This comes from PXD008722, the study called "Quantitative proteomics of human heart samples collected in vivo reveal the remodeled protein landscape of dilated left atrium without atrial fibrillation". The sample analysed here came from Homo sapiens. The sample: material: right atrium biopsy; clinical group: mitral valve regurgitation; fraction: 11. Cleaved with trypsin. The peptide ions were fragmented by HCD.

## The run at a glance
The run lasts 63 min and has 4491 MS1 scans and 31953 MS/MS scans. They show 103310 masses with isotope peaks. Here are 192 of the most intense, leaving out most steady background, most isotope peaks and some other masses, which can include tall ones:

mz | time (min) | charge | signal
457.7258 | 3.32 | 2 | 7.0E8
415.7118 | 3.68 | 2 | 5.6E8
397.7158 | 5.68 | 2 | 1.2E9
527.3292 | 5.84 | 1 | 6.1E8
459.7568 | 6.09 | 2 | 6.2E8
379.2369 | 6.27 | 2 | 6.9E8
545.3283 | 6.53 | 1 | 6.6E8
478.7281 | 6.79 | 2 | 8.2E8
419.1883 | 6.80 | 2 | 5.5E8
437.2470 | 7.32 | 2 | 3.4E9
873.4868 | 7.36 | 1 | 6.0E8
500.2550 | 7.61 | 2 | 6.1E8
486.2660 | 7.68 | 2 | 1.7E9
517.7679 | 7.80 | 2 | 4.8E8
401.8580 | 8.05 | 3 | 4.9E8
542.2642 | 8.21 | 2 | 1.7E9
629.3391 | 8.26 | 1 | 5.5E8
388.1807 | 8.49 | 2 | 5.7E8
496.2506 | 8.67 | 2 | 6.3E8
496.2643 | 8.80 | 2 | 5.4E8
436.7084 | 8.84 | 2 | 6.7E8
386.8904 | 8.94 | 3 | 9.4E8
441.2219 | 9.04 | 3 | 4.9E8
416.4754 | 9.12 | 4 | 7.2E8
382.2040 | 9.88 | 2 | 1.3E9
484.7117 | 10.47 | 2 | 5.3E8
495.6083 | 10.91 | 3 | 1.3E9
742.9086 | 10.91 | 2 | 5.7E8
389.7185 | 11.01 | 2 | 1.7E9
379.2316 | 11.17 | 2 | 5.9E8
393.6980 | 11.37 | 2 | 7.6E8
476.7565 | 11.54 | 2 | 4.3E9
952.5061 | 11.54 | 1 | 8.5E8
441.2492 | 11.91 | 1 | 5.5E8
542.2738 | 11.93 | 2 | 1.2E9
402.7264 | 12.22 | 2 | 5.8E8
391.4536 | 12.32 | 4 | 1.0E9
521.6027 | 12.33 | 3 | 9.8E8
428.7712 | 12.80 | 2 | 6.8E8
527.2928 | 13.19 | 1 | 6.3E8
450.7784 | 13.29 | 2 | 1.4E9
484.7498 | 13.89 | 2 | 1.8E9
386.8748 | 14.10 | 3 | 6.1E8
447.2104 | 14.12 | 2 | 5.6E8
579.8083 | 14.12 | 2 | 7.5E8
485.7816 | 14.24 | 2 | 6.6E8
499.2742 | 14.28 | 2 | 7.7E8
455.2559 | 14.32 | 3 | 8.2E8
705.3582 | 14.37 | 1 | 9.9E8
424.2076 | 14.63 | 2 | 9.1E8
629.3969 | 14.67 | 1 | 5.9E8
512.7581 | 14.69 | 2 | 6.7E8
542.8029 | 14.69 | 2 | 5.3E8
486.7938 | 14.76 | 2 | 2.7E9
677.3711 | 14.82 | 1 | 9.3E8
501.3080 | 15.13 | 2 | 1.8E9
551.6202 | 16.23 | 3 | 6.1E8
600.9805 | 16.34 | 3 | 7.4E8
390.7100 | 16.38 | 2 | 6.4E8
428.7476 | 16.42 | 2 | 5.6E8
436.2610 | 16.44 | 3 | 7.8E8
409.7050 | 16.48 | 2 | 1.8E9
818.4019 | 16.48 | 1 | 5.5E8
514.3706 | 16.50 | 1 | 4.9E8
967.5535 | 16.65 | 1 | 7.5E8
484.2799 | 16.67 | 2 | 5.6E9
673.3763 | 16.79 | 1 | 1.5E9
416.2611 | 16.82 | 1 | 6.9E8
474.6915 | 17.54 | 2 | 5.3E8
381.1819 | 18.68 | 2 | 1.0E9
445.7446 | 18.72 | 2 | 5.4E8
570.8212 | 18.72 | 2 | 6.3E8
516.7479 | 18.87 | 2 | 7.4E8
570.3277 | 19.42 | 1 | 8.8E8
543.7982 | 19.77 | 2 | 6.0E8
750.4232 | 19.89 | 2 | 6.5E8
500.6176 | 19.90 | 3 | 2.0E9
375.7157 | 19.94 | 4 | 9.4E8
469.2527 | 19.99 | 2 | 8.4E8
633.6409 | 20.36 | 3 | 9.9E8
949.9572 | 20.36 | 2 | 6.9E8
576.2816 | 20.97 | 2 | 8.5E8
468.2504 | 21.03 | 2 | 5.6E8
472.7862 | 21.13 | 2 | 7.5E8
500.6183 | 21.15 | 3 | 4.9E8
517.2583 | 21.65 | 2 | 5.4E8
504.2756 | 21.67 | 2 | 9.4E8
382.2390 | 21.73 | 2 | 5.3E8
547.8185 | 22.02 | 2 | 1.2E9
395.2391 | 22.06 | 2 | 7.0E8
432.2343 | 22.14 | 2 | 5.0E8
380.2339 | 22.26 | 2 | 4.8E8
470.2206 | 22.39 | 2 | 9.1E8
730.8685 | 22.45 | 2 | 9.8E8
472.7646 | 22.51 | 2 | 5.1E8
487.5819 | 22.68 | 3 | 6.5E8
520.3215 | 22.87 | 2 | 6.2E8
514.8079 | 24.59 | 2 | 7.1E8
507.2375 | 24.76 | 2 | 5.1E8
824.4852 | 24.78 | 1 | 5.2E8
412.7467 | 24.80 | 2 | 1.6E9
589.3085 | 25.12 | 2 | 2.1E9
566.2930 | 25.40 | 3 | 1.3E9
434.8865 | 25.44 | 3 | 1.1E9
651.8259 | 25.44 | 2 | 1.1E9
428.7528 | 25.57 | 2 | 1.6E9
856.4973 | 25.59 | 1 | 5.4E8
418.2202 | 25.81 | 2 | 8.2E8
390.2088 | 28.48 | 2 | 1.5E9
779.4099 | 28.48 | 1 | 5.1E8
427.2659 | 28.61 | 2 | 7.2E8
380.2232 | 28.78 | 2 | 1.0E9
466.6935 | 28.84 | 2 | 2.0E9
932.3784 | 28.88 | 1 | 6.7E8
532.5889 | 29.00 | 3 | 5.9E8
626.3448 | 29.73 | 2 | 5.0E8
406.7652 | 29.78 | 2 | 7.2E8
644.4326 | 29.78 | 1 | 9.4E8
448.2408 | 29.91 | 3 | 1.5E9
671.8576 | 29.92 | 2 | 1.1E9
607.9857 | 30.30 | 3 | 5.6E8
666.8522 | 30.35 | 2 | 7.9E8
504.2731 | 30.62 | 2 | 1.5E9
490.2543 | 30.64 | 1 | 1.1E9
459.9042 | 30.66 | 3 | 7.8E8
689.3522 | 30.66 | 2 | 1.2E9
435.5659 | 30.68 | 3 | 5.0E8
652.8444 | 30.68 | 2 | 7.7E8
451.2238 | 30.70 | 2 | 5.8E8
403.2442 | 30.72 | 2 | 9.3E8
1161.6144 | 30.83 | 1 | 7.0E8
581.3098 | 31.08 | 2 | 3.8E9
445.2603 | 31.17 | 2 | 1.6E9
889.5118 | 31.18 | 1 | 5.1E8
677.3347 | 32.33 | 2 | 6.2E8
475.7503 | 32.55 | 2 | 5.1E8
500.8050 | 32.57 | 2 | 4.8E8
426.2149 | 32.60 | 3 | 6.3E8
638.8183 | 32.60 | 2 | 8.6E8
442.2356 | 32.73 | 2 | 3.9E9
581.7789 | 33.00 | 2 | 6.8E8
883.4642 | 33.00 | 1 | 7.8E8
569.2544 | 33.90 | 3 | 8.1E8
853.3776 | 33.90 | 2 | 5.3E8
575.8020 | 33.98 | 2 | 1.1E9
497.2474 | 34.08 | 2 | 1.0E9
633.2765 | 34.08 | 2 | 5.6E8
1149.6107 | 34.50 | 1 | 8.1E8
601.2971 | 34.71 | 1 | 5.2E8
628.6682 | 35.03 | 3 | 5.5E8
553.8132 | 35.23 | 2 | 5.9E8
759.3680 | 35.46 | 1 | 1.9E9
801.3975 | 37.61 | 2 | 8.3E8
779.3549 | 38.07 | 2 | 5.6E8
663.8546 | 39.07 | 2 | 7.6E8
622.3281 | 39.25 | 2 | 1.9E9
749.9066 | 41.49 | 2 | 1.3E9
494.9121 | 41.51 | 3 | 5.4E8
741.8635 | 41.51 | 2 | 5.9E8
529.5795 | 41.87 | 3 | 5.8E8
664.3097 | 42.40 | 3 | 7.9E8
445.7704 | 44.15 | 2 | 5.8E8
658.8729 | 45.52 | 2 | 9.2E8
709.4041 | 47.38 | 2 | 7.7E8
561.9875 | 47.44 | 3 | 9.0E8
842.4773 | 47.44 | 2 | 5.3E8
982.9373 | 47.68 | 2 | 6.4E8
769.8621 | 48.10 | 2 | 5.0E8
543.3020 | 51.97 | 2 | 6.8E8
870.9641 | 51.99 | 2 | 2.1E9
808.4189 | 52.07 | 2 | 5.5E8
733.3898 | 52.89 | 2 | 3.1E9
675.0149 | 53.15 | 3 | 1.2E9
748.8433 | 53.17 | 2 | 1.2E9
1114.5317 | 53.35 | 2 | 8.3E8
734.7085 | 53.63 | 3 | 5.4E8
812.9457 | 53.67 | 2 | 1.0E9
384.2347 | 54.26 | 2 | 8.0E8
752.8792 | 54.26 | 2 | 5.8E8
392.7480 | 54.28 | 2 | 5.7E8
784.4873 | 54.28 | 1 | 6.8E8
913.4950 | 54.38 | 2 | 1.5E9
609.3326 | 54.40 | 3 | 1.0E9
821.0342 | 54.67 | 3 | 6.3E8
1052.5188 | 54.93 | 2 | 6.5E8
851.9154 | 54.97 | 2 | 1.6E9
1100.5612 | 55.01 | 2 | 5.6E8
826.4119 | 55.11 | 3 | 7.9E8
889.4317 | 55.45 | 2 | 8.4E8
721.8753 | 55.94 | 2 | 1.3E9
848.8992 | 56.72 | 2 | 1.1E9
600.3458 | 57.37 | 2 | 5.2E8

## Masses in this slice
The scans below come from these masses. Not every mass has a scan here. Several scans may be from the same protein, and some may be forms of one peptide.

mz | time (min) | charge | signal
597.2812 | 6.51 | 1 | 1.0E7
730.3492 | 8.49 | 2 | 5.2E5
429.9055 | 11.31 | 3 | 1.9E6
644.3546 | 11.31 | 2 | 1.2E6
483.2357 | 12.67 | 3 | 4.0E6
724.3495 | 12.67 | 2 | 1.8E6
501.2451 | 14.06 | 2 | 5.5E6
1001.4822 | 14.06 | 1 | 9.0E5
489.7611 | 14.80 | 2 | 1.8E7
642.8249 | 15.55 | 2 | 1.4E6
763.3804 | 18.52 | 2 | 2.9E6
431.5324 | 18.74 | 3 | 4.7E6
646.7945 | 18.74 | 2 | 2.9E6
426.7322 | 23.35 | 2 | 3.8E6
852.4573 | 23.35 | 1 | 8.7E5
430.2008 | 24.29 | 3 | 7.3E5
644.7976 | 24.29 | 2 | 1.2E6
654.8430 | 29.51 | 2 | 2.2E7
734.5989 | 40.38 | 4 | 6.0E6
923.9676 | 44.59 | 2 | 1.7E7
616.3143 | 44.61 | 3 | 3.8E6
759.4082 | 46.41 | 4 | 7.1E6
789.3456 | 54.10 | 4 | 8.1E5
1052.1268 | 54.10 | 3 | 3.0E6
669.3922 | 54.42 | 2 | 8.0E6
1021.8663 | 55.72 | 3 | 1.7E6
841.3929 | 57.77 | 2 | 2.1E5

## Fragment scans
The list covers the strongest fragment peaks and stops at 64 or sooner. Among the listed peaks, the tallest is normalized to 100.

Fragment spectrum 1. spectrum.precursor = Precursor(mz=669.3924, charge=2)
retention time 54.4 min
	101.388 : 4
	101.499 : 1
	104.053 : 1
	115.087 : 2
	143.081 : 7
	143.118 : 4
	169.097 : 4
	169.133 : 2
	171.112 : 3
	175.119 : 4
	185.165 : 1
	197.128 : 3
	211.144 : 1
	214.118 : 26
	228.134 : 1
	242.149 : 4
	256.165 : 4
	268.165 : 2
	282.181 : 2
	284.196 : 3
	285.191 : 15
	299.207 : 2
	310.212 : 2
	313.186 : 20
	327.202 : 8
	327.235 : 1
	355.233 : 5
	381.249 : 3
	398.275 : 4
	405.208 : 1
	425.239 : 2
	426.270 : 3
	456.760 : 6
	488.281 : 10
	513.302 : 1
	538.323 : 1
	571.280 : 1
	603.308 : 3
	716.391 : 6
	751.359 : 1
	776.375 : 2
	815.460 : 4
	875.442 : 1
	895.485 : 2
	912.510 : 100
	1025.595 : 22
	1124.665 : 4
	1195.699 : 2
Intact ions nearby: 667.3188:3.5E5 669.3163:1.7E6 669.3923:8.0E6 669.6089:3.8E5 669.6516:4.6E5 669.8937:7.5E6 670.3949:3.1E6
Rank 1: AAAVLPVLDLAQ(deam)R
Certainty: probable
Labelled peaks: y8 (912.510); b3 (214.118); y9 (1025.595); b4 (313.186); a4 (285.191); y4 (488.281); b2 (143.081); y6 (716.391); y8^2+ (456.760); int AAVL (355.233); a5 (398.275); y7 (815.460); y10 (1124.665); int AAV (242.149); int AV-CO (143.118); y1 (175.119); int AVLP (381.249); y5 (603.308); b5 (426.270); int PV (197.128); int AV (171.112); int AVL (284.196); int VLP (310.212); int PV-CO (169.133); a2 (115.087); y11 (1195.699); y8-NH3 (895.485); int PVLD (425.239); int LP (211.144); y9^2+ (513.302); int PVLDL (538.323)

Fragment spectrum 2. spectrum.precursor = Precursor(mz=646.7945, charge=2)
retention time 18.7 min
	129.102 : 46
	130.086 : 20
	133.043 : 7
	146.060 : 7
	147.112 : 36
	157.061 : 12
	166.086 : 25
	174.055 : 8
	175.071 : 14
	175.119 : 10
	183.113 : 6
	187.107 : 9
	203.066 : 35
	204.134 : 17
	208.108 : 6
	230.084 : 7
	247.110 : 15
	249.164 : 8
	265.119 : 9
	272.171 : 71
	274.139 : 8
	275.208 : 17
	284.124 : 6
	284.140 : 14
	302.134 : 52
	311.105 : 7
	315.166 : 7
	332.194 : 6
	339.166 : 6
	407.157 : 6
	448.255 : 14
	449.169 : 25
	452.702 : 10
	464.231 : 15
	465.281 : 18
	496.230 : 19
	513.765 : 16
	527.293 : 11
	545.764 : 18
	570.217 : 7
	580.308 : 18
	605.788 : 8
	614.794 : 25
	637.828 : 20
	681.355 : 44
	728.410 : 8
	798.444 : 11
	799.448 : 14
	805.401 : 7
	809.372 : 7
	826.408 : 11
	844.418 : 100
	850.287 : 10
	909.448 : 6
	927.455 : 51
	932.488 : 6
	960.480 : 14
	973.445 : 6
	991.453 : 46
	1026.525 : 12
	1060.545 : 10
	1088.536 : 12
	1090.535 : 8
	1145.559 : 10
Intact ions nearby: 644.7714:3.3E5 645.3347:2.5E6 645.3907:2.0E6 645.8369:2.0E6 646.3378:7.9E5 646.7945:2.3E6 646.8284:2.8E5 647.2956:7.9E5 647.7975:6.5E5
Rank 1: SDVM(ox)YTDW(kyn)KK
Certainty: probable
Labelled peaks: y6 (844.418); b3 (302.134); y7-CH4SO (927.455); y1-H2O (129.102); y7 (991.453); y5 (681.355); y1 (147.112); b2 (203.066); b4 (449.169); precursor-CH4SO^2+ (614.794); y1-NH3 (130.086); y7^2+ (496.230); y4 (580.308); y3 (465.281); y8^2+ (545.764); y2 (275.208); y8-CH4SO^2+ (513.765); int VM(ox) (247.110); y7-CH4SO^2+ (464.231); a2 (175.071); y3-NH3 (448.255); y8-CH4SO (1026.525); y6-H2O (826.408); int YT (265.119); a3 (274.139); int M(ox)Y (311.105); int YTDW(kyn) (570.217); int TDW(kyn) (407.157); y7-H2O (973.445); b3-H2O (284.124)

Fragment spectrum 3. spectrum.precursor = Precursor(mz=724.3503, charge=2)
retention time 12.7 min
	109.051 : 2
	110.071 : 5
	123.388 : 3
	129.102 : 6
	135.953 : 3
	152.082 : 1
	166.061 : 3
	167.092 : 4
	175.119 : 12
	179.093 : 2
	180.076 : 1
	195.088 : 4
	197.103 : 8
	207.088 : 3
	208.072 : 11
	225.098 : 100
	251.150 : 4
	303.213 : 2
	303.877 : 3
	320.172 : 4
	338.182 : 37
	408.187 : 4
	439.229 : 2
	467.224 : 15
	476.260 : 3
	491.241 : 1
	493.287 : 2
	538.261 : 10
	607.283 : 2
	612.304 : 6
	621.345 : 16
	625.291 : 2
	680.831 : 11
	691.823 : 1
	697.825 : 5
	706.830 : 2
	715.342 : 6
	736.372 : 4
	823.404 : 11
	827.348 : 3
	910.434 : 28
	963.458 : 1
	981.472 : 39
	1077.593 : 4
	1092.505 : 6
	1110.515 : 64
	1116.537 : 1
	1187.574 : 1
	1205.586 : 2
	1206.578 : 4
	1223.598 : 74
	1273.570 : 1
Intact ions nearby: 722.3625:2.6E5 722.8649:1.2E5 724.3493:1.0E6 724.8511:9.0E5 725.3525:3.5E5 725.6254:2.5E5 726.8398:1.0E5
Rank 1: SHLEASSDQW(kyn)KR
Certainty: probable
Labelled peaks: b2 (225.098); y10 (1223.598); y9 (1110.515); y8 (981.472); b3 (338.182); y7 (910.434); y4 (621.345); b4 (467.224); y1 (175.119); y6 (823.404); y11^2+ (680.831); b5 (538.261); a2 (197.103); precursor-H2O^2+ (715.342); y9-H2O (1092.505); y10^2+ (612.304); imm H (110.071); int HL (251.150); b3-H2O (320.172); y5 (736.372); y10-NH3 (1206.578); b8 (827.348); y3-NH3 (476.260); b2-H2O (207.088); b6 (625.291); a4 (439.229); b6-H2O (607.283); y3 (493.287); y2 (303.213); y10-H2O (1205.586); b11 (1273.570); y8^2+ (491.241); y8-H2O (963.458)

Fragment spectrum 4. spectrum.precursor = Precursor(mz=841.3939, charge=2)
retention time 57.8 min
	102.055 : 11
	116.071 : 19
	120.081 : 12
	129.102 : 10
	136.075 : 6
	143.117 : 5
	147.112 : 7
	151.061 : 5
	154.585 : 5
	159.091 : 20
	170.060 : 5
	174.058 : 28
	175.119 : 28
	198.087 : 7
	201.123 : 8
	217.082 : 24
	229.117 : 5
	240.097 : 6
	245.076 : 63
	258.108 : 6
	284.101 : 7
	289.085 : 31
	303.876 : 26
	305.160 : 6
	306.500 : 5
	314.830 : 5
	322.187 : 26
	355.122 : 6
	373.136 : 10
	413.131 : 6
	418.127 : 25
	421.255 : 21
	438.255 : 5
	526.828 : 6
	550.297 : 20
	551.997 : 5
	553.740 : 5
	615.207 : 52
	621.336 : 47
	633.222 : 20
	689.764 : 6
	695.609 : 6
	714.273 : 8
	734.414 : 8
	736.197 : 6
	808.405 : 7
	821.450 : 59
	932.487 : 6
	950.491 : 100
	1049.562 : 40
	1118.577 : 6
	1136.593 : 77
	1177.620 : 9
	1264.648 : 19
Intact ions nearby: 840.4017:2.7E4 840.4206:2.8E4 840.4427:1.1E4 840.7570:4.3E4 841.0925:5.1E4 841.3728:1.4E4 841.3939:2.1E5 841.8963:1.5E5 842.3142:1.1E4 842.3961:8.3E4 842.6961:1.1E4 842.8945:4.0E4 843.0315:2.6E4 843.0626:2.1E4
Rank 1: (ac)-MDEQSVESIAEVFR
Certainty: secure
Labelled peaks: y8 (950.491); y10 (1136.593); int DE (245.076); y7 (821.450); b5-H2O (615.207); y5 (621.336); y9 (1049.562); b2 (289.085); y1 (175.119); b1 (174.058); y2 (322.187); b3 (418.127); int ES (217.082); y3 (421.255); y4 (550.297); b5 (633.222); y11 (1264.648); imm F (120.081); imm E (102.055); int DEQ (373.136); int SI (201.123); y6 (734.414); b6-H2O (714.273); y8-H2O (932.487); int DEQ-H2O (355.122); y2-NH3 (305.160); int EQ (258.108); int EQ-H2O (240.097); y10-H2O (1118.577); int VE (229.117)

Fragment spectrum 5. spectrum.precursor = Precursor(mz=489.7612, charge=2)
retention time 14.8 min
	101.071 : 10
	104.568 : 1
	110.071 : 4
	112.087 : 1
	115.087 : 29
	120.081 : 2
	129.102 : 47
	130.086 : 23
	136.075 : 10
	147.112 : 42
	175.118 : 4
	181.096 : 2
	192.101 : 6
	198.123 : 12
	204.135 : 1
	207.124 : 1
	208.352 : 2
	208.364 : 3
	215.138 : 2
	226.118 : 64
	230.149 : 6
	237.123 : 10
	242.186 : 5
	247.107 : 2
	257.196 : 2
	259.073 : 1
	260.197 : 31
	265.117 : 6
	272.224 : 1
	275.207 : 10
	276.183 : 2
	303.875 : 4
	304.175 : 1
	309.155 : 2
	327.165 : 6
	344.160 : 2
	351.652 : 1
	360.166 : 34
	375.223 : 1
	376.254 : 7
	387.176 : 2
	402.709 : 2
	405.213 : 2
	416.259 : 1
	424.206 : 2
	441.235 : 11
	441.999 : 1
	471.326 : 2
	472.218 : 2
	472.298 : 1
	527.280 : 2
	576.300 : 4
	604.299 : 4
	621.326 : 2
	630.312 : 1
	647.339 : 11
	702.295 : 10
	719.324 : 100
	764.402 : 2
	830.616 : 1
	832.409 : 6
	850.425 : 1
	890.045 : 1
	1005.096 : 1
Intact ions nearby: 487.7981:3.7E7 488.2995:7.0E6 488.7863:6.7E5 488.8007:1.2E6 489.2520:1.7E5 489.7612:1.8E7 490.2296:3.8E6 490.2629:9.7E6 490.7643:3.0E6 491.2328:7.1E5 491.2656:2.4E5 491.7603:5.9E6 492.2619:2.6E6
Rank 1: RFHYDIK
Certainty: probable
Labelled peaks: b5 (719.324); y1-H2O (129.102); y1 (147.112); b5^2+ (360.166); y2 (260.197); y1-NH3 (130.086); b3 (441.235); b5-NH3 (702.295); imm Y (136.075); b6 (832.409); y2-H2O (242.186); a4 (576.300); imm H (110.071); b4 (604.299); imm F (120.081); b3-NH3 (424.206); y6-H2O^2+ (402.709); a2 (276.183); y3 (375.223); imm R-NH3 (112.087); b5-NH3^2+ (351.652); b2 (304.175)

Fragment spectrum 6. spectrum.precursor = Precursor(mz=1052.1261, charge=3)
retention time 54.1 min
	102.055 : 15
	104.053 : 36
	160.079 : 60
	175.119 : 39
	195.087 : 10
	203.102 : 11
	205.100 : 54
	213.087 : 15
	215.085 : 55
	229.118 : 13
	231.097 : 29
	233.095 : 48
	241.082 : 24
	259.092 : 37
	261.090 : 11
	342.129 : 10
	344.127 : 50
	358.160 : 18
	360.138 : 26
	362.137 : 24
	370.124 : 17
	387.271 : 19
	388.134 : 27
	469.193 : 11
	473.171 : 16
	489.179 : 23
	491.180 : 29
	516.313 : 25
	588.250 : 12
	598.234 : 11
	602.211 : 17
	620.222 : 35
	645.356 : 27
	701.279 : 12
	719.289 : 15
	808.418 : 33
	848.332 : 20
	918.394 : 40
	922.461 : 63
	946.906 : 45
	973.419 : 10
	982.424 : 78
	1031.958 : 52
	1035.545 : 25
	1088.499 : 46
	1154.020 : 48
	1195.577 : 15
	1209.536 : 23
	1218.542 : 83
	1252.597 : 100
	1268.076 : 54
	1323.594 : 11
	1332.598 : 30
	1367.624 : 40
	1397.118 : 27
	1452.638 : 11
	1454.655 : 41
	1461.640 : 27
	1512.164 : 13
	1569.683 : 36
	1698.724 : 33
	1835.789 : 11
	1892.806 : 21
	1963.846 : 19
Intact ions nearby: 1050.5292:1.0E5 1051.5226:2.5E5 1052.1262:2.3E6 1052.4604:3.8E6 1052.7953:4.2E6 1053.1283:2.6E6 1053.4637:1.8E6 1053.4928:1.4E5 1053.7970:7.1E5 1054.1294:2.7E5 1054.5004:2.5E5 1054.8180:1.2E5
Rank 1: MTEEEVEMLVAGHEDSNGC(cam)INYEELVR picked at isotope +1
Certainty: probable
Labelled peaks: y10 (1252.597); y7 (922.461); b2-H2O (215.085); a2 (205.100); b3-H2O (344.127); b2 (233.095); y1 (175.119); int EE (259.092); imm M (104.053); b5 (620.222); y6 (808.418); b4 (491.180); int TE (231.097); int EEE (388.134); y5 (645.356); int TEE (360.138); y8 (1035.545); y4 (516.313); int EE-H2O (241.082); b3 (362.137); int TEEE (489.179); y21-NH3^2+ (1209.536); b7 (848.332); y3 (387.271); int EEV (358.160); int EEE-H2O (370.124); b5-H2O (602.211); b4-H2O (473.171); imm E (102.055); int TE-H2O (213.087); b6 (719.289); y9 (1195.577); int EV (229.118); b6-H2O (701.279); int TE-CO (203.102); y25-NH3^2+ (1452.638); int EM (261.090); y23-NH3^2+ (1323.594); int TEE-H2O (342.129); int GH (195.087); y17-NH3^2+ (973.419)

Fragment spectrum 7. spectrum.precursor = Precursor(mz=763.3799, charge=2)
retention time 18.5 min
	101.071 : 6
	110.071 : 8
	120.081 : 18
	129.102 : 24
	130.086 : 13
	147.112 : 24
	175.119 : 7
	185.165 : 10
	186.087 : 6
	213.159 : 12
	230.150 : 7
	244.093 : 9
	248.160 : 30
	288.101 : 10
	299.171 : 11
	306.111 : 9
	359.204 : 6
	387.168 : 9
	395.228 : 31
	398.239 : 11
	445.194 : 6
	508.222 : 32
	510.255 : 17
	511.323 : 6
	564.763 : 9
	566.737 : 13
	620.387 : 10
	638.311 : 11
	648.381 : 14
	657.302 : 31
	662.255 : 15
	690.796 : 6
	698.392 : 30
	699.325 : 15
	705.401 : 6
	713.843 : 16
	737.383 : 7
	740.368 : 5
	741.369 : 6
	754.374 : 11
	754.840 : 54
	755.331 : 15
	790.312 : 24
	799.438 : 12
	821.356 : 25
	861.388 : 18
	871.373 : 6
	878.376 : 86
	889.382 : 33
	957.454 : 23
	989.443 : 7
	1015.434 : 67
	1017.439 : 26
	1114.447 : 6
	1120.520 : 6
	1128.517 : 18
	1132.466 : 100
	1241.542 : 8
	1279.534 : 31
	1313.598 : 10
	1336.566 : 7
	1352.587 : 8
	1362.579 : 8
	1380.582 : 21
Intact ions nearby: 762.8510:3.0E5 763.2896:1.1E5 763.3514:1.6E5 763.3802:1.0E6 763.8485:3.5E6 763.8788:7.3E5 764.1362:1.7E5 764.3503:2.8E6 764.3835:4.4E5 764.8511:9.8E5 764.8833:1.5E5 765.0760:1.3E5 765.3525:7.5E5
Rank 1: no reliable match
A peptide near this m/z would explain some peaks: ERC(cam)SEQVQDFTK/2 at m/z 763.85, with y1 (147.112); y2 (248.160); y3 (395.228); y4 (510.255); y5 (638.311); b5 (662.255); y6 (737.383); b6 (790.312); b7 (889.382); b8 (1017.439); b9 (1132.466); y10 (1241.542); b10 (1279.534); b11 (1380.582)

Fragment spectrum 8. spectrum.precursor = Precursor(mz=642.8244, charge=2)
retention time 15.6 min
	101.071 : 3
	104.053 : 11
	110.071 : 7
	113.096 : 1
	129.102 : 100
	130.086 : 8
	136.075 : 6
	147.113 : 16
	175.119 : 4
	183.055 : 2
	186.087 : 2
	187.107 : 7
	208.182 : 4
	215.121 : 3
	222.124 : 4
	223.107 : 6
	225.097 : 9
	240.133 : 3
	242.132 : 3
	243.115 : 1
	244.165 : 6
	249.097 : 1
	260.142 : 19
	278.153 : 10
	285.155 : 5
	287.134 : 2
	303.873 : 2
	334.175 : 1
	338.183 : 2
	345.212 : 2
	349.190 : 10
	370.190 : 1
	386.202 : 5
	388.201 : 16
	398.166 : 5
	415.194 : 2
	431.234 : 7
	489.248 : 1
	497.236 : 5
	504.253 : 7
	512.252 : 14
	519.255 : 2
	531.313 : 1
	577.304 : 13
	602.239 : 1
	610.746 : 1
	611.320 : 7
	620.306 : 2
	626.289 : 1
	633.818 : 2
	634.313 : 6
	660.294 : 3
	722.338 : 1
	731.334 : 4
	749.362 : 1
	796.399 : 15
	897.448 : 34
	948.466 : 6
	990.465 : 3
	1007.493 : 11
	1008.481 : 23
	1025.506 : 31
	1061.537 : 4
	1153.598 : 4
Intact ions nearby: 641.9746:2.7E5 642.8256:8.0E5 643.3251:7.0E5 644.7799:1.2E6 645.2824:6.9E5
Rank 1: MKQTGQVYAMK
Certainty: secure
Labelled peaks: y1-H2O (129.102); y8 (897.448); y9 (1025.506); y9-NH3 (1008.481); b2 (260.142); y1 (147.113); b3 (388.201); y7 (796.399); y4 (512.252); y10^2+ (577.304); b9 (1007.493); imm M (104.053); y3 (349.190); y2 (278.153); y1-NH3 (130.086); y5 (611.320); b9^2+ (504.253); imm Y (136.075); precursor-NH3^2+ (634.313); int TGQV (386.202); int GQV (285.155); y10 (1153.598); b9-NH3 (990.465); b2-H2O (242.132); imm Q (101.071); precursor-H2O^2+ (633.818); int QTG (287.134); int GQ (186.087); int QTGQ (415.194); b2-NH3 (243.115); y6^2+ (370.190); int VYA (334.175); b4 (489.248)

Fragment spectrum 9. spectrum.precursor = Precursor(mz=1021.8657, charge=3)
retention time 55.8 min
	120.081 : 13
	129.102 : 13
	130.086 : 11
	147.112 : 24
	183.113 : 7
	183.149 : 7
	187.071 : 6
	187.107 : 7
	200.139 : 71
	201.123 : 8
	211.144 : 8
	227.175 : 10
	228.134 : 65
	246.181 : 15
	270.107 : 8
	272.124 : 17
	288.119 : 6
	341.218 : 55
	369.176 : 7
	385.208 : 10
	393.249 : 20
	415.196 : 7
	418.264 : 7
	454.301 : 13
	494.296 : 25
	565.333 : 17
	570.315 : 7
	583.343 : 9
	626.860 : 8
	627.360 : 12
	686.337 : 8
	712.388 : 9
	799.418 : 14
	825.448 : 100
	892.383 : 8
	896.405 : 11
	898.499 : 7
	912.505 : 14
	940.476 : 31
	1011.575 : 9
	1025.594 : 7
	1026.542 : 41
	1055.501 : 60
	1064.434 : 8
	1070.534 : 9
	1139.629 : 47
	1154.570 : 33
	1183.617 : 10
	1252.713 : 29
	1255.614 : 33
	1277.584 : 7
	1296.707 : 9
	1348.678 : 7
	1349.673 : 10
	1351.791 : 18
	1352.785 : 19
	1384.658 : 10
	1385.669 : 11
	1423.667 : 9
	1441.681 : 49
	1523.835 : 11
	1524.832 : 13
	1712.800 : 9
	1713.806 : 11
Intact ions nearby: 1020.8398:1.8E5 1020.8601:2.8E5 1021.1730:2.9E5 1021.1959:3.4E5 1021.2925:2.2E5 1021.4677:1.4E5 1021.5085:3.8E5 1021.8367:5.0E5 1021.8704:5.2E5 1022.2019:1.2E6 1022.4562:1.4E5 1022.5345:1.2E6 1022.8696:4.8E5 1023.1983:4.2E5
Rank 1: NIILEEGKEILVGDVGQ(deam)TVDDPYATFVK
Certainty: secure
Labelled peaks: y7 (825.448); a2 (200.139); b2 (228.134); y9 (1055.501); b3 (341.218); y13 (1441.681); b10 (1139.629); b9 (1026.542); y10 (1154.570); y11 (1255.614); y8 (940.476); b11 (1252.713); y4 (494.296); y1 (147.112); y3 (393.249); b12 isotope (1352.785); b12 (1351.791); y5 (565.333); int VGD (272.124); y2 (246.181); imm F (120.081); b14 isotope (1524.832); y1-H2O (129.102); b4 (454.301); b11^2+ isotope (627.360); y12 isotope (1385.669); y16 isotope (1713.806); b14 (1523.835); y1-NH3 (130.086); int LVGD (385.208); y12 (1384.658); int II (227.175); b5 (583.343); y16 (1712.800); y13-H2O (1423.667); b6 (712.388); b11^2+ (626.860); int GQ(deam)T-H2O (270.107); int TV (201.123); int TV-H2O (183.113); b10^2+ (570.315); int EG (187.071); int GQ(deam)T (288.119)

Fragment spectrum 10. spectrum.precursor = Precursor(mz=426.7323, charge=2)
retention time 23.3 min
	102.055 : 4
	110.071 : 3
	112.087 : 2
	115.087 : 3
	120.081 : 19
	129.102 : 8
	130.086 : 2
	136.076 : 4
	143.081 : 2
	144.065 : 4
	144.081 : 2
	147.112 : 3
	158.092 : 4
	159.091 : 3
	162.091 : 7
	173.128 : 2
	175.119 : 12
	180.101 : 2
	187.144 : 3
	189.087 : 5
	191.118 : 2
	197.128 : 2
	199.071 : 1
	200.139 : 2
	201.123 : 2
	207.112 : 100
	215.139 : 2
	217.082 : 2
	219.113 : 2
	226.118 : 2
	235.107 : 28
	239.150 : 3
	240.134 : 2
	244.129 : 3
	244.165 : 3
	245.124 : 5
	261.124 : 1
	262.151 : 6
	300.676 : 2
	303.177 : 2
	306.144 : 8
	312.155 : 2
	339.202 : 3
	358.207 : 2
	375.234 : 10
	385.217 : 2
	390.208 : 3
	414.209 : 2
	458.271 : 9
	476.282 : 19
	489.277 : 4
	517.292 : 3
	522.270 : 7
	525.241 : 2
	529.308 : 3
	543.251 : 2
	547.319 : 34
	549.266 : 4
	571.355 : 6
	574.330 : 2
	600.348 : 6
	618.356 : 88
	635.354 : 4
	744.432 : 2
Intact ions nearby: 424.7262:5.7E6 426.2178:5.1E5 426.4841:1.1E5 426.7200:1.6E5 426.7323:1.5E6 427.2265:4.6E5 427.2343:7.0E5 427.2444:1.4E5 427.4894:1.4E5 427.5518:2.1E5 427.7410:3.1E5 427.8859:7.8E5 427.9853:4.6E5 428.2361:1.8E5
Rank 1: SFAATISR
Certainty: secure
Labelled peaks: a2 (207.112); y6 (618.356); y5 (547.319); b2 (235.107); imm F (120.081); y4 (476.282); y1 (175.119); y3 (375.234); y4-H2O (458.271); b3 (306.144); y2 (262.151); y6-H2O (600.348); y2-NH3 (245.124); y1-NH3 (158.092); int AAT (244.129); y5-H2O (529.308); int AA-CO (115.087); int TI-CO (187.144); int FA-CO (191.118); imm R-NH3 (112.087); int AAT-H2O (226.118); int IS (201.123); int IS-CO (173.128); int TI-H2O (197.128); int FA (219.113); y6-H2O^2+ (300.676); int TI (215.139); y3-NH3 (358.207); int AA (143.081)

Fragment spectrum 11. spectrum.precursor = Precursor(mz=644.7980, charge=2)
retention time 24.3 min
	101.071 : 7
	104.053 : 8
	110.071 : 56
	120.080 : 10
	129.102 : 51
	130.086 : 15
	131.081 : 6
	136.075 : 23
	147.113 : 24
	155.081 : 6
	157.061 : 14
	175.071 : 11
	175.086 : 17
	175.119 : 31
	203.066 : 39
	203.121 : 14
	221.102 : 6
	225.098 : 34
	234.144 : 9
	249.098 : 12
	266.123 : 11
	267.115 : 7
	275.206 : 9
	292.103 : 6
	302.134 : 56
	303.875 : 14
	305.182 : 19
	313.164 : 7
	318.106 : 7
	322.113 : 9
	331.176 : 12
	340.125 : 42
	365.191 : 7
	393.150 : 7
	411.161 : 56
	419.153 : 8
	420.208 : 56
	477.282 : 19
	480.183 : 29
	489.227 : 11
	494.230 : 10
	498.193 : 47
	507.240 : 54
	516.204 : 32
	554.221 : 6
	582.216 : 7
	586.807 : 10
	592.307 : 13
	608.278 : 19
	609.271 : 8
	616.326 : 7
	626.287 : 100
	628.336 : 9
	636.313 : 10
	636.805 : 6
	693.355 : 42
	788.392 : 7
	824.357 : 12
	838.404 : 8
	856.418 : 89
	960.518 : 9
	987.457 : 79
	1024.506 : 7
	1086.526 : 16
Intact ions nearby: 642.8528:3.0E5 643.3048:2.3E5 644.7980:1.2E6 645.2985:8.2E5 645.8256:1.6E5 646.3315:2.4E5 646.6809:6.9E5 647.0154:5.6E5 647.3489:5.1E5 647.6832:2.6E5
Relative to scan 2, this peptide measures about 3.99 Da lighter. Shared peaks include scan 2's b2, b3, y1 and y2. Moved by the same mass, divided by the ion's charge: scan 2's y7 to 987.457, y7^2+ to 494.230.
Rank 1: SDVMYTDW(ox)KK
Certainty: probable
Labelled peaks: y6 (856.418); y7 (987.457); b3 (302.134); y1-H2O (129.102); y5 (693.355); b2 (203.066); y1 (147.113); imm Y (136.075); y3 (477.282); y8 (1086.526); y1-NH3 (130.086); y4 (592.307); a2 (175.071); y7^2+ (494.230); y2 (275.206); int TDW(ox) (419.153); y6-H2O (838.404); imm M (104.053); int YTDW(ox) (582.216)

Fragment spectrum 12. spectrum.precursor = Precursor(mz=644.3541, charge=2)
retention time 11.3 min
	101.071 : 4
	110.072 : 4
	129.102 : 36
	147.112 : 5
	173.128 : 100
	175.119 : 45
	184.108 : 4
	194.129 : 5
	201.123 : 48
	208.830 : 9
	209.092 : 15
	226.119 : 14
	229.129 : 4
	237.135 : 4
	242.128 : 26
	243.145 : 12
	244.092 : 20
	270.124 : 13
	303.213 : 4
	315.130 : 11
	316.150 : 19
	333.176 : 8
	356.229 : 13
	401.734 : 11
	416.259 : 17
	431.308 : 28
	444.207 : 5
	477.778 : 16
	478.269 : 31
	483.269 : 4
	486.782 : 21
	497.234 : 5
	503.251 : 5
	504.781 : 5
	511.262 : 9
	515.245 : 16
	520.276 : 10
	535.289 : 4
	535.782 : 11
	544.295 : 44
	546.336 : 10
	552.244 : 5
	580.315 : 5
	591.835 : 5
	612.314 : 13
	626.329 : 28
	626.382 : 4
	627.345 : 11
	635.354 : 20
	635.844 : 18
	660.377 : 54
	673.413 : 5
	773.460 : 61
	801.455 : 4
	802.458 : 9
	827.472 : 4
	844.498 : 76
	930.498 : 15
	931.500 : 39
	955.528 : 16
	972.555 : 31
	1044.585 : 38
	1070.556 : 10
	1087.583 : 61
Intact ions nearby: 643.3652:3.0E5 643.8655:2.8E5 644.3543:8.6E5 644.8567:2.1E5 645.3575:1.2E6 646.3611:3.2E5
Rank 1: SLDQAINDKKR
Certainty: secure
Labelled peaks: a2 (173.128); y7 (844.498); y6 (773.460); y9 (1087.583); y5 (660.377); b2 (201.123); y1 (175.119); y9^2+ (544.295); y8-NH3^2+ (478.269); y8 (972.555); y3 (431.308); y8^2+ (486.782); int DQ (244.092); precursor-H2O^2+ (635.354); b3 (316.150); precursor-NH3^2+ (635.844); y8-H2O^2+ (477.778); b5 (515.245); y8-NH3 (955.528); y9-NH3^2+ (535.782); int DQA (315.130); y9-NH3 (1070.556); y4 (546.336); b4 (444.207); b5-H2O (497.234); y10-H2O^2+ (591.835); y9-H2O^2+ (535.289); imm Q (101.071); y2 (303.213); y7-NH3 (827.472)

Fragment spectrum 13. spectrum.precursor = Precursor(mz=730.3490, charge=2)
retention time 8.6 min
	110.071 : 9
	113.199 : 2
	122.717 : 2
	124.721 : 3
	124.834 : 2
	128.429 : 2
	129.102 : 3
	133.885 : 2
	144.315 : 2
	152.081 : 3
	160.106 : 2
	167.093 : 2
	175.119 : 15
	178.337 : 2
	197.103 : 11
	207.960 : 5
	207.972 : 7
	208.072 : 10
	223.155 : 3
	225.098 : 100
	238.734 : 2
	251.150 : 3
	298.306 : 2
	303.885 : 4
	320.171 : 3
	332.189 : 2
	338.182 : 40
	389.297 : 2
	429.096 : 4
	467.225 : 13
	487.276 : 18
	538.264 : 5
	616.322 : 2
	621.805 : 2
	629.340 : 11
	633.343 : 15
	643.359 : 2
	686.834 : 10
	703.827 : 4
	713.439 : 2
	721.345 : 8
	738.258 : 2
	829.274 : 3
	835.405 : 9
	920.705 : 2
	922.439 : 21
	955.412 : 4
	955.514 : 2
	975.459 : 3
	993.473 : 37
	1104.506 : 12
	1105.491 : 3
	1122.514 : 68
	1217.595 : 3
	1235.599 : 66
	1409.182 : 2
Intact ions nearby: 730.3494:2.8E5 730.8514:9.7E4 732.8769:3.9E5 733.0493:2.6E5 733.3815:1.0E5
Relative to scan 3, the neutral mass is about 12.00 Da heavier. The peaks in common include scan 3's b2, b3, b4, b5 and y1. Shifted by that mass: scan 3's y4 to 633.343, y6 to 835.405, y7 to 922.439, y8 to 993.473, y9 to 1122.514.
Rank 1: SHLEASSDQW(ox)KR
Certainty: favoured
Labelled peaks: b2 (225.098); y9 (1122.514); y10 (1235.599); b3 (338.182); y8 (993.473); y7 (922.439); y3-H2O (487.276); y1 (175.119); y4 (633.343); b4 (467.225); y9-H2O (1104.506); a2 (197.103); y11^2+ (686.834); imm H (110.071); y6 (835.405); precursor-H2O^2+ (721.345); b5 (538.264); b9 (955.412); y8-H2O (975.459); b3-H2O (320.171); int HL-CO (223.155); y10-H2O (1217.595); int HL (251.150); y9-NH3 (1105.491); y4-NH3 (616.322)

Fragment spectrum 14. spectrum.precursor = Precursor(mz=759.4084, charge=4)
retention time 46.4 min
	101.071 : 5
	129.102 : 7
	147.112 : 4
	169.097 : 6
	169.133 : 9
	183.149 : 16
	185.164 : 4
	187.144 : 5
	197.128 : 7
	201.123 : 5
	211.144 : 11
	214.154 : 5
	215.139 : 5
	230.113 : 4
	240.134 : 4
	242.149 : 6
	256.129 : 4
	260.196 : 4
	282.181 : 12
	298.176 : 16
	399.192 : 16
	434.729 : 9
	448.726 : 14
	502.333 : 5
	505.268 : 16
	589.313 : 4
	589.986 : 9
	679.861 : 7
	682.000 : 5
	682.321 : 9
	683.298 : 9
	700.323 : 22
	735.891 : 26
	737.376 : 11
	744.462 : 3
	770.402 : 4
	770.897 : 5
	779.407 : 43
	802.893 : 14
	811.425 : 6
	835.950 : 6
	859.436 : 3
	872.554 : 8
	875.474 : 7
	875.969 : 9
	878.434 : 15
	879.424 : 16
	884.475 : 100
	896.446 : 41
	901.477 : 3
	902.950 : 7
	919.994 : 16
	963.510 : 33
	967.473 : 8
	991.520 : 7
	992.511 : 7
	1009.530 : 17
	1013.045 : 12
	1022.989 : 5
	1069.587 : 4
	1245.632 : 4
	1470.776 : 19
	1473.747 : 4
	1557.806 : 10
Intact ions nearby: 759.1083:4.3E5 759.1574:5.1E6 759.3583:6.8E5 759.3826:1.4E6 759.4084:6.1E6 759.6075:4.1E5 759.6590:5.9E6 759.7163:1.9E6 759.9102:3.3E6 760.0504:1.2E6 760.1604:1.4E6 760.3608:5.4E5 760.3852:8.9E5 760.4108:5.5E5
Rank 1: QLNETGGPVLVSAPISPEEQDKLENKLK picked at isotope +1
Certainty: secure
Labelled peaks: y15^2+ (884.475); y13^2+ (779.407); b9 (896.446); y17^2+ (963.510); y12^2+ (735.891); b7 (700.323); y12 (1470.776); b10 (1009.530); int PIS (298.176); y16^2+ (919.994); int PI-CO (183.149); b9-NH3 (879.424); b9-H2O (878.434); y18^2+ (1013.045); int API (282.181); int PI (211.144); y13 (1557.806); b7-NH3 (683.298); y15^3+ (589.986); y15-NH3^2+ (875.969); int PV-CO (169.133); y7 (872.554); y1-H2O (129.102); b10-NH3 (992.511); y15-H2O^2+ (875.474); b10-H2O (991.520); int PV (197.128); int AP (169.097); y14^2+ (835.950); b2 (242.149); a1 (101.071); int IS (201.123); y4 (502.333); y13-NH3^2+ (770.897); a2 (214.154); y1 (147.112); y13-H2O^2+ (770.402); int SAP (256.129); y2 (260.196); y19^2+ (1069.587); y6 (744.462)

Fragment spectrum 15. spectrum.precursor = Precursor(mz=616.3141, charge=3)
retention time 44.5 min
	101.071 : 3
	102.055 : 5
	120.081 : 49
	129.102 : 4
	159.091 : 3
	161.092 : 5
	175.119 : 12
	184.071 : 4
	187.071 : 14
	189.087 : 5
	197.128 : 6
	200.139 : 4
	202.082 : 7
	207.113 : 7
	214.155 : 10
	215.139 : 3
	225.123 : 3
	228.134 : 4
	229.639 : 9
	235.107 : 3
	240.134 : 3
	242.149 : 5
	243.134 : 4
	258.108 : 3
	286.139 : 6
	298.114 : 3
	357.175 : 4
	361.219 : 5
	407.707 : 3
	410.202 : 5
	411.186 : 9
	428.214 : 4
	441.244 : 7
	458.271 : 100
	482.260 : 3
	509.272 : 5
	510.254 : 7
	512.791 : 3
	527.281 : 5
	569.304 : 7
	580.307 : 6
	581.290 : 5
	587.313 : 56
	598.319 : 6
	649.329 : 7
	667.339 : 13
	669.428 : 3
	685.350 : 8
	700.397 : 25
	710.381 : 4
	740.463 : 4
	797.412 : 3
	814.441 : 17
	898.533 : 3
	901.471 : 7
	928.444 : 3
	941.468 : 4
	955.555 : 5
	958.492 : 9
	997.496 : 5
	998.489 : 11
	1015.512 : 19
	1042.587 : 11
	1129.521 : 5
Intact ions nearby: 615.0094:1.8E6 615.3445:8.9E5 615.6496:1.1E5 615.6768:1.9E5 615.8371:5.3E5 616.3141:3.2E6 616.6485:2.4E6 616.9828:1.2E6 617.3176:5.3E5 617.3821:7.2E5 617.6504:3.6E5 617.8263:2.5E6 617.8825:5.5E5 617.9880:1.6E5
Rank 1: QLGEVASFGGSNIEPSVR
Certainty: secure
Labelled peaks: y4 (458.271); y5 (587.313); imm F (120.081); y6 (700.397); y10 (1015.512); y7 (814.441); int GE (187.071); b7-H2O (667.339); y1 (175.119); y10-NH3 (998.489); a2 (214.155); b4-NH3 (411.186); y9 (958.492); y4^2+ (229.639); b7 (685.350); y5-H2O (569.304); int SF-CO (207.113); y8 (901.471); y4-NH3 (441.244); b5-NH3 (510.254); int SN (202.082); b6 (598.319); b6-H2O (580.307); int GEV (286.139); b4-H2O (410.202); b5-H2O (509.272); b6-NH3 (581.290); y3 (361.219); imm E (102.055); b5 (527.281); b12-H2O (1129.521); y10-H2O (997.496); b2 (242.149); y9-NH3 (941.468); int NI-CO (200.139); b4 (428.214); int NI (228.134); int SN-H2O (184.071); int NIE (357.175); int IE (243.134); b2-NH3 (225.123); y7-NH3 (797.412); int SF (235.107); int IE-CO (215.139); b10-H2O (928.444); a1 (101.071)

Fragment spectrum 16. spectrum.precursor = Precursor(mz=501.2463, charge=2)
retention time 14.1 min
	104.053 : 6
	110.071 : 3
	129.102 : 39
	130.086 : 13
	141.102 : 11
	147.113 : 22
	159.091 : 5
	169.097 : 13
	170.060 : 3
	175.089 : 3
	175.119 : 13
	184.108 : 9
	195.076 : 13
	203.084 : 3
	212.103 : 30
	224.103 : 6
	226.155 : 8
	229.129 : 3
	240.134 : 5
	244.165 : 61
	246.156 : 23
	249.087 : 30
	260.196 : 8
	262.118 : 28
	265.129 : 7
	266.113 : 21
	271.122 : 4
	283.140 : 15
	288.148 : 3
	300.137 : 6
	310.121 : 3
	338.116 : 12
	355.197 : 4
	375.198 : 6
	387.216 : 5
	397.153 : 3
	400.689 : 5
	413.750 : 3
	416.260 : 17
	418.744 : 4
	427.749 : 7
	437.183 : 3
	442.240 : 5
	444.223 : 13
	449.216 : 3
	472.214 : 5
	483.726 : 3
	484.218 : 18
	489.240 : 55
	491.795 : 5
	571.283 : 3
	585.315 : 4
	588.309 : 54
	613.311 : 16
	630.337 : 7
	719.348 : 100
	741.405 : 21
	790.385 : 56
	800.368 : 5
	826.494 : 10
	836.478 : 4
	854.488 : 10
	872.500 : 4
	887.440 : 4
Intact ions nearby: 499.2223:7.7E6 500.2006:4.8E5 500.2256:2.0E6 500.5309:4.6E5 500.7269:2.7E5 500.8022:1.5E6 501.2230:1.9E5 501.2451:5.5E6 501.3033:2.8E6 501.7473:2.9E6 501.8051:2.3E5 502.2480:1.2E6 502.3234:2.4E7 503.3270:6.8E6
Rank 1: NPAMVNEAR
Certainty: secure
Labelled peaks: y6 (719.348); y7 (790.385); y4 (489.240); y5 (588.309); b2 (212.103); y2 (246.156); b3-NH3 (266.113); b3 (283.140); y8^2+ (444.223); int PA (169.097); y1 (175.119); b2-NH3 (195.076); int PA-CO (141.102); a2 (184.108); b3-H2O (265.129); y3 (375.198); imm M (104.053); int PAM (300.137); y4-NH3 (472.214); y8 (887.440); b4-NH3 (397.153); y2-NH3 (229.129); y5-NH3 (571.283); int AM-CO (175.089); int AM (203.084)

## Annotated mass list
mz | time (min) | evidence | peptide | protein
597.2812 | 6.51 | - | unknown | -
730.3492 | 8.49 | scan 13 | SHLEASSDQW(ox)KR (uncertain) | DMD, if the peptide is right
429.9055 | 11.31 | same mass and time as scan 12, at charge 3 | SLDQAINDKKR | SMC3
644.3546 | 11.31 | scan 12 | SLDQAINDKKR | SMC3
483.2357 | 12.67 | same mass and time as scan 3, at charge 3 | SHLEASSDQW(kyn)KR | DMD
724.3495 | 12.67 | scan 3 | SHLEASSDQW(kyn)KR | DMD
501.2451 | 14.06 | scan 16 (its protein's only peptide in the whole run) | NPAMVNEAR | MTHFR (rests on one peptide)
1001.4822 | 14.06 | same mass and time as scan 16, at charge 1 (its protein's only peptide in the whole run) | NPAMVNEAR | MTHFR (rests on one peptide)
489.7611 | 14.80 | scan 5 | RFHYDIK | DMD
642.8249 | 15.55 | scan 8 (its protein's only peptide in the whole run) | MKQTGQVYAMK | DMPK (rests on one peptide)
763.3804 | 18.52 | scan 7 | unknown | -
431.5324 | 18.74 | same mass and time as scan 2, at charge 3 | SDVM(ox)YTDW(kyn)KK | ORM2
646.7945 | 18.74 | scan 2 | SDVM(ox)YTDW(kyn)KK | ORM2
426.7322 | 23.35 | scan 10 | SFAATISR | UBR4
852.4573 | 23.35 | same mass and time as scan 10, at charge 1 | SFAATISR | UBR4
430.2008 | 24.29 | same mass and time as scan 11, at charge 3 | SDVMYTDW(ox)KK | ORM2
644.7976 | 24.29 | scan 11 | SDVMYTDW(ox)KK | ORM2
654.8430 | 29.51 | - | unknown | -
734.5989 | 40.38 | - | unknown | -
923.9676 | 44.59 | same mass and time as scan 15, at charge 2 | QLGEVASFGGSNIEPSVR | DMD
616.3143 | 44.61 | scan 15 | QLGEVASFGGSNIEPSVR | DMD
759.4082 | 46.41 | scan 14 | QLNETGGPVLVSAPISPEEQDKLENKLK picked at isotope +1 | DMD
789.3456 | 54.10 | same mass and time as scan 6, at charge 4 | MTEEEVEMLVAGHEDSNGC(cam)INYEELVR picked at isotope +1 | -
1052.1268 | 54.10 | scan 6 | MTEEEVEMLVAGHEDSNGC(cam)INYEELVR picked at isotope +1 | -
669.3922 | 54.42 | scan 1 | AAAVLPVLDLAQ(deam)R | NDUFV2
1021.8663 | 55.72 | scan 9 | NIILEEGKEILVGDVGQ(deam)TVDDPYATFVK | CFL1
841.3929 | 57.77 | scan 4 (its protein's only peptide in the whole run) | (ac)-MDEQSVESIAEVFR | TRIM37 (rests on one peptide)

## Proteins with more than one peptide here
- Scans 3, 5, 14 and 15: 4 peptides of Dystrophin (DMD, P11532). These scans cover residues 2108-2114, 2269-2296, 2798-2809 and 3247-3264 of its 3685 residues. Scan 13 may belong here too.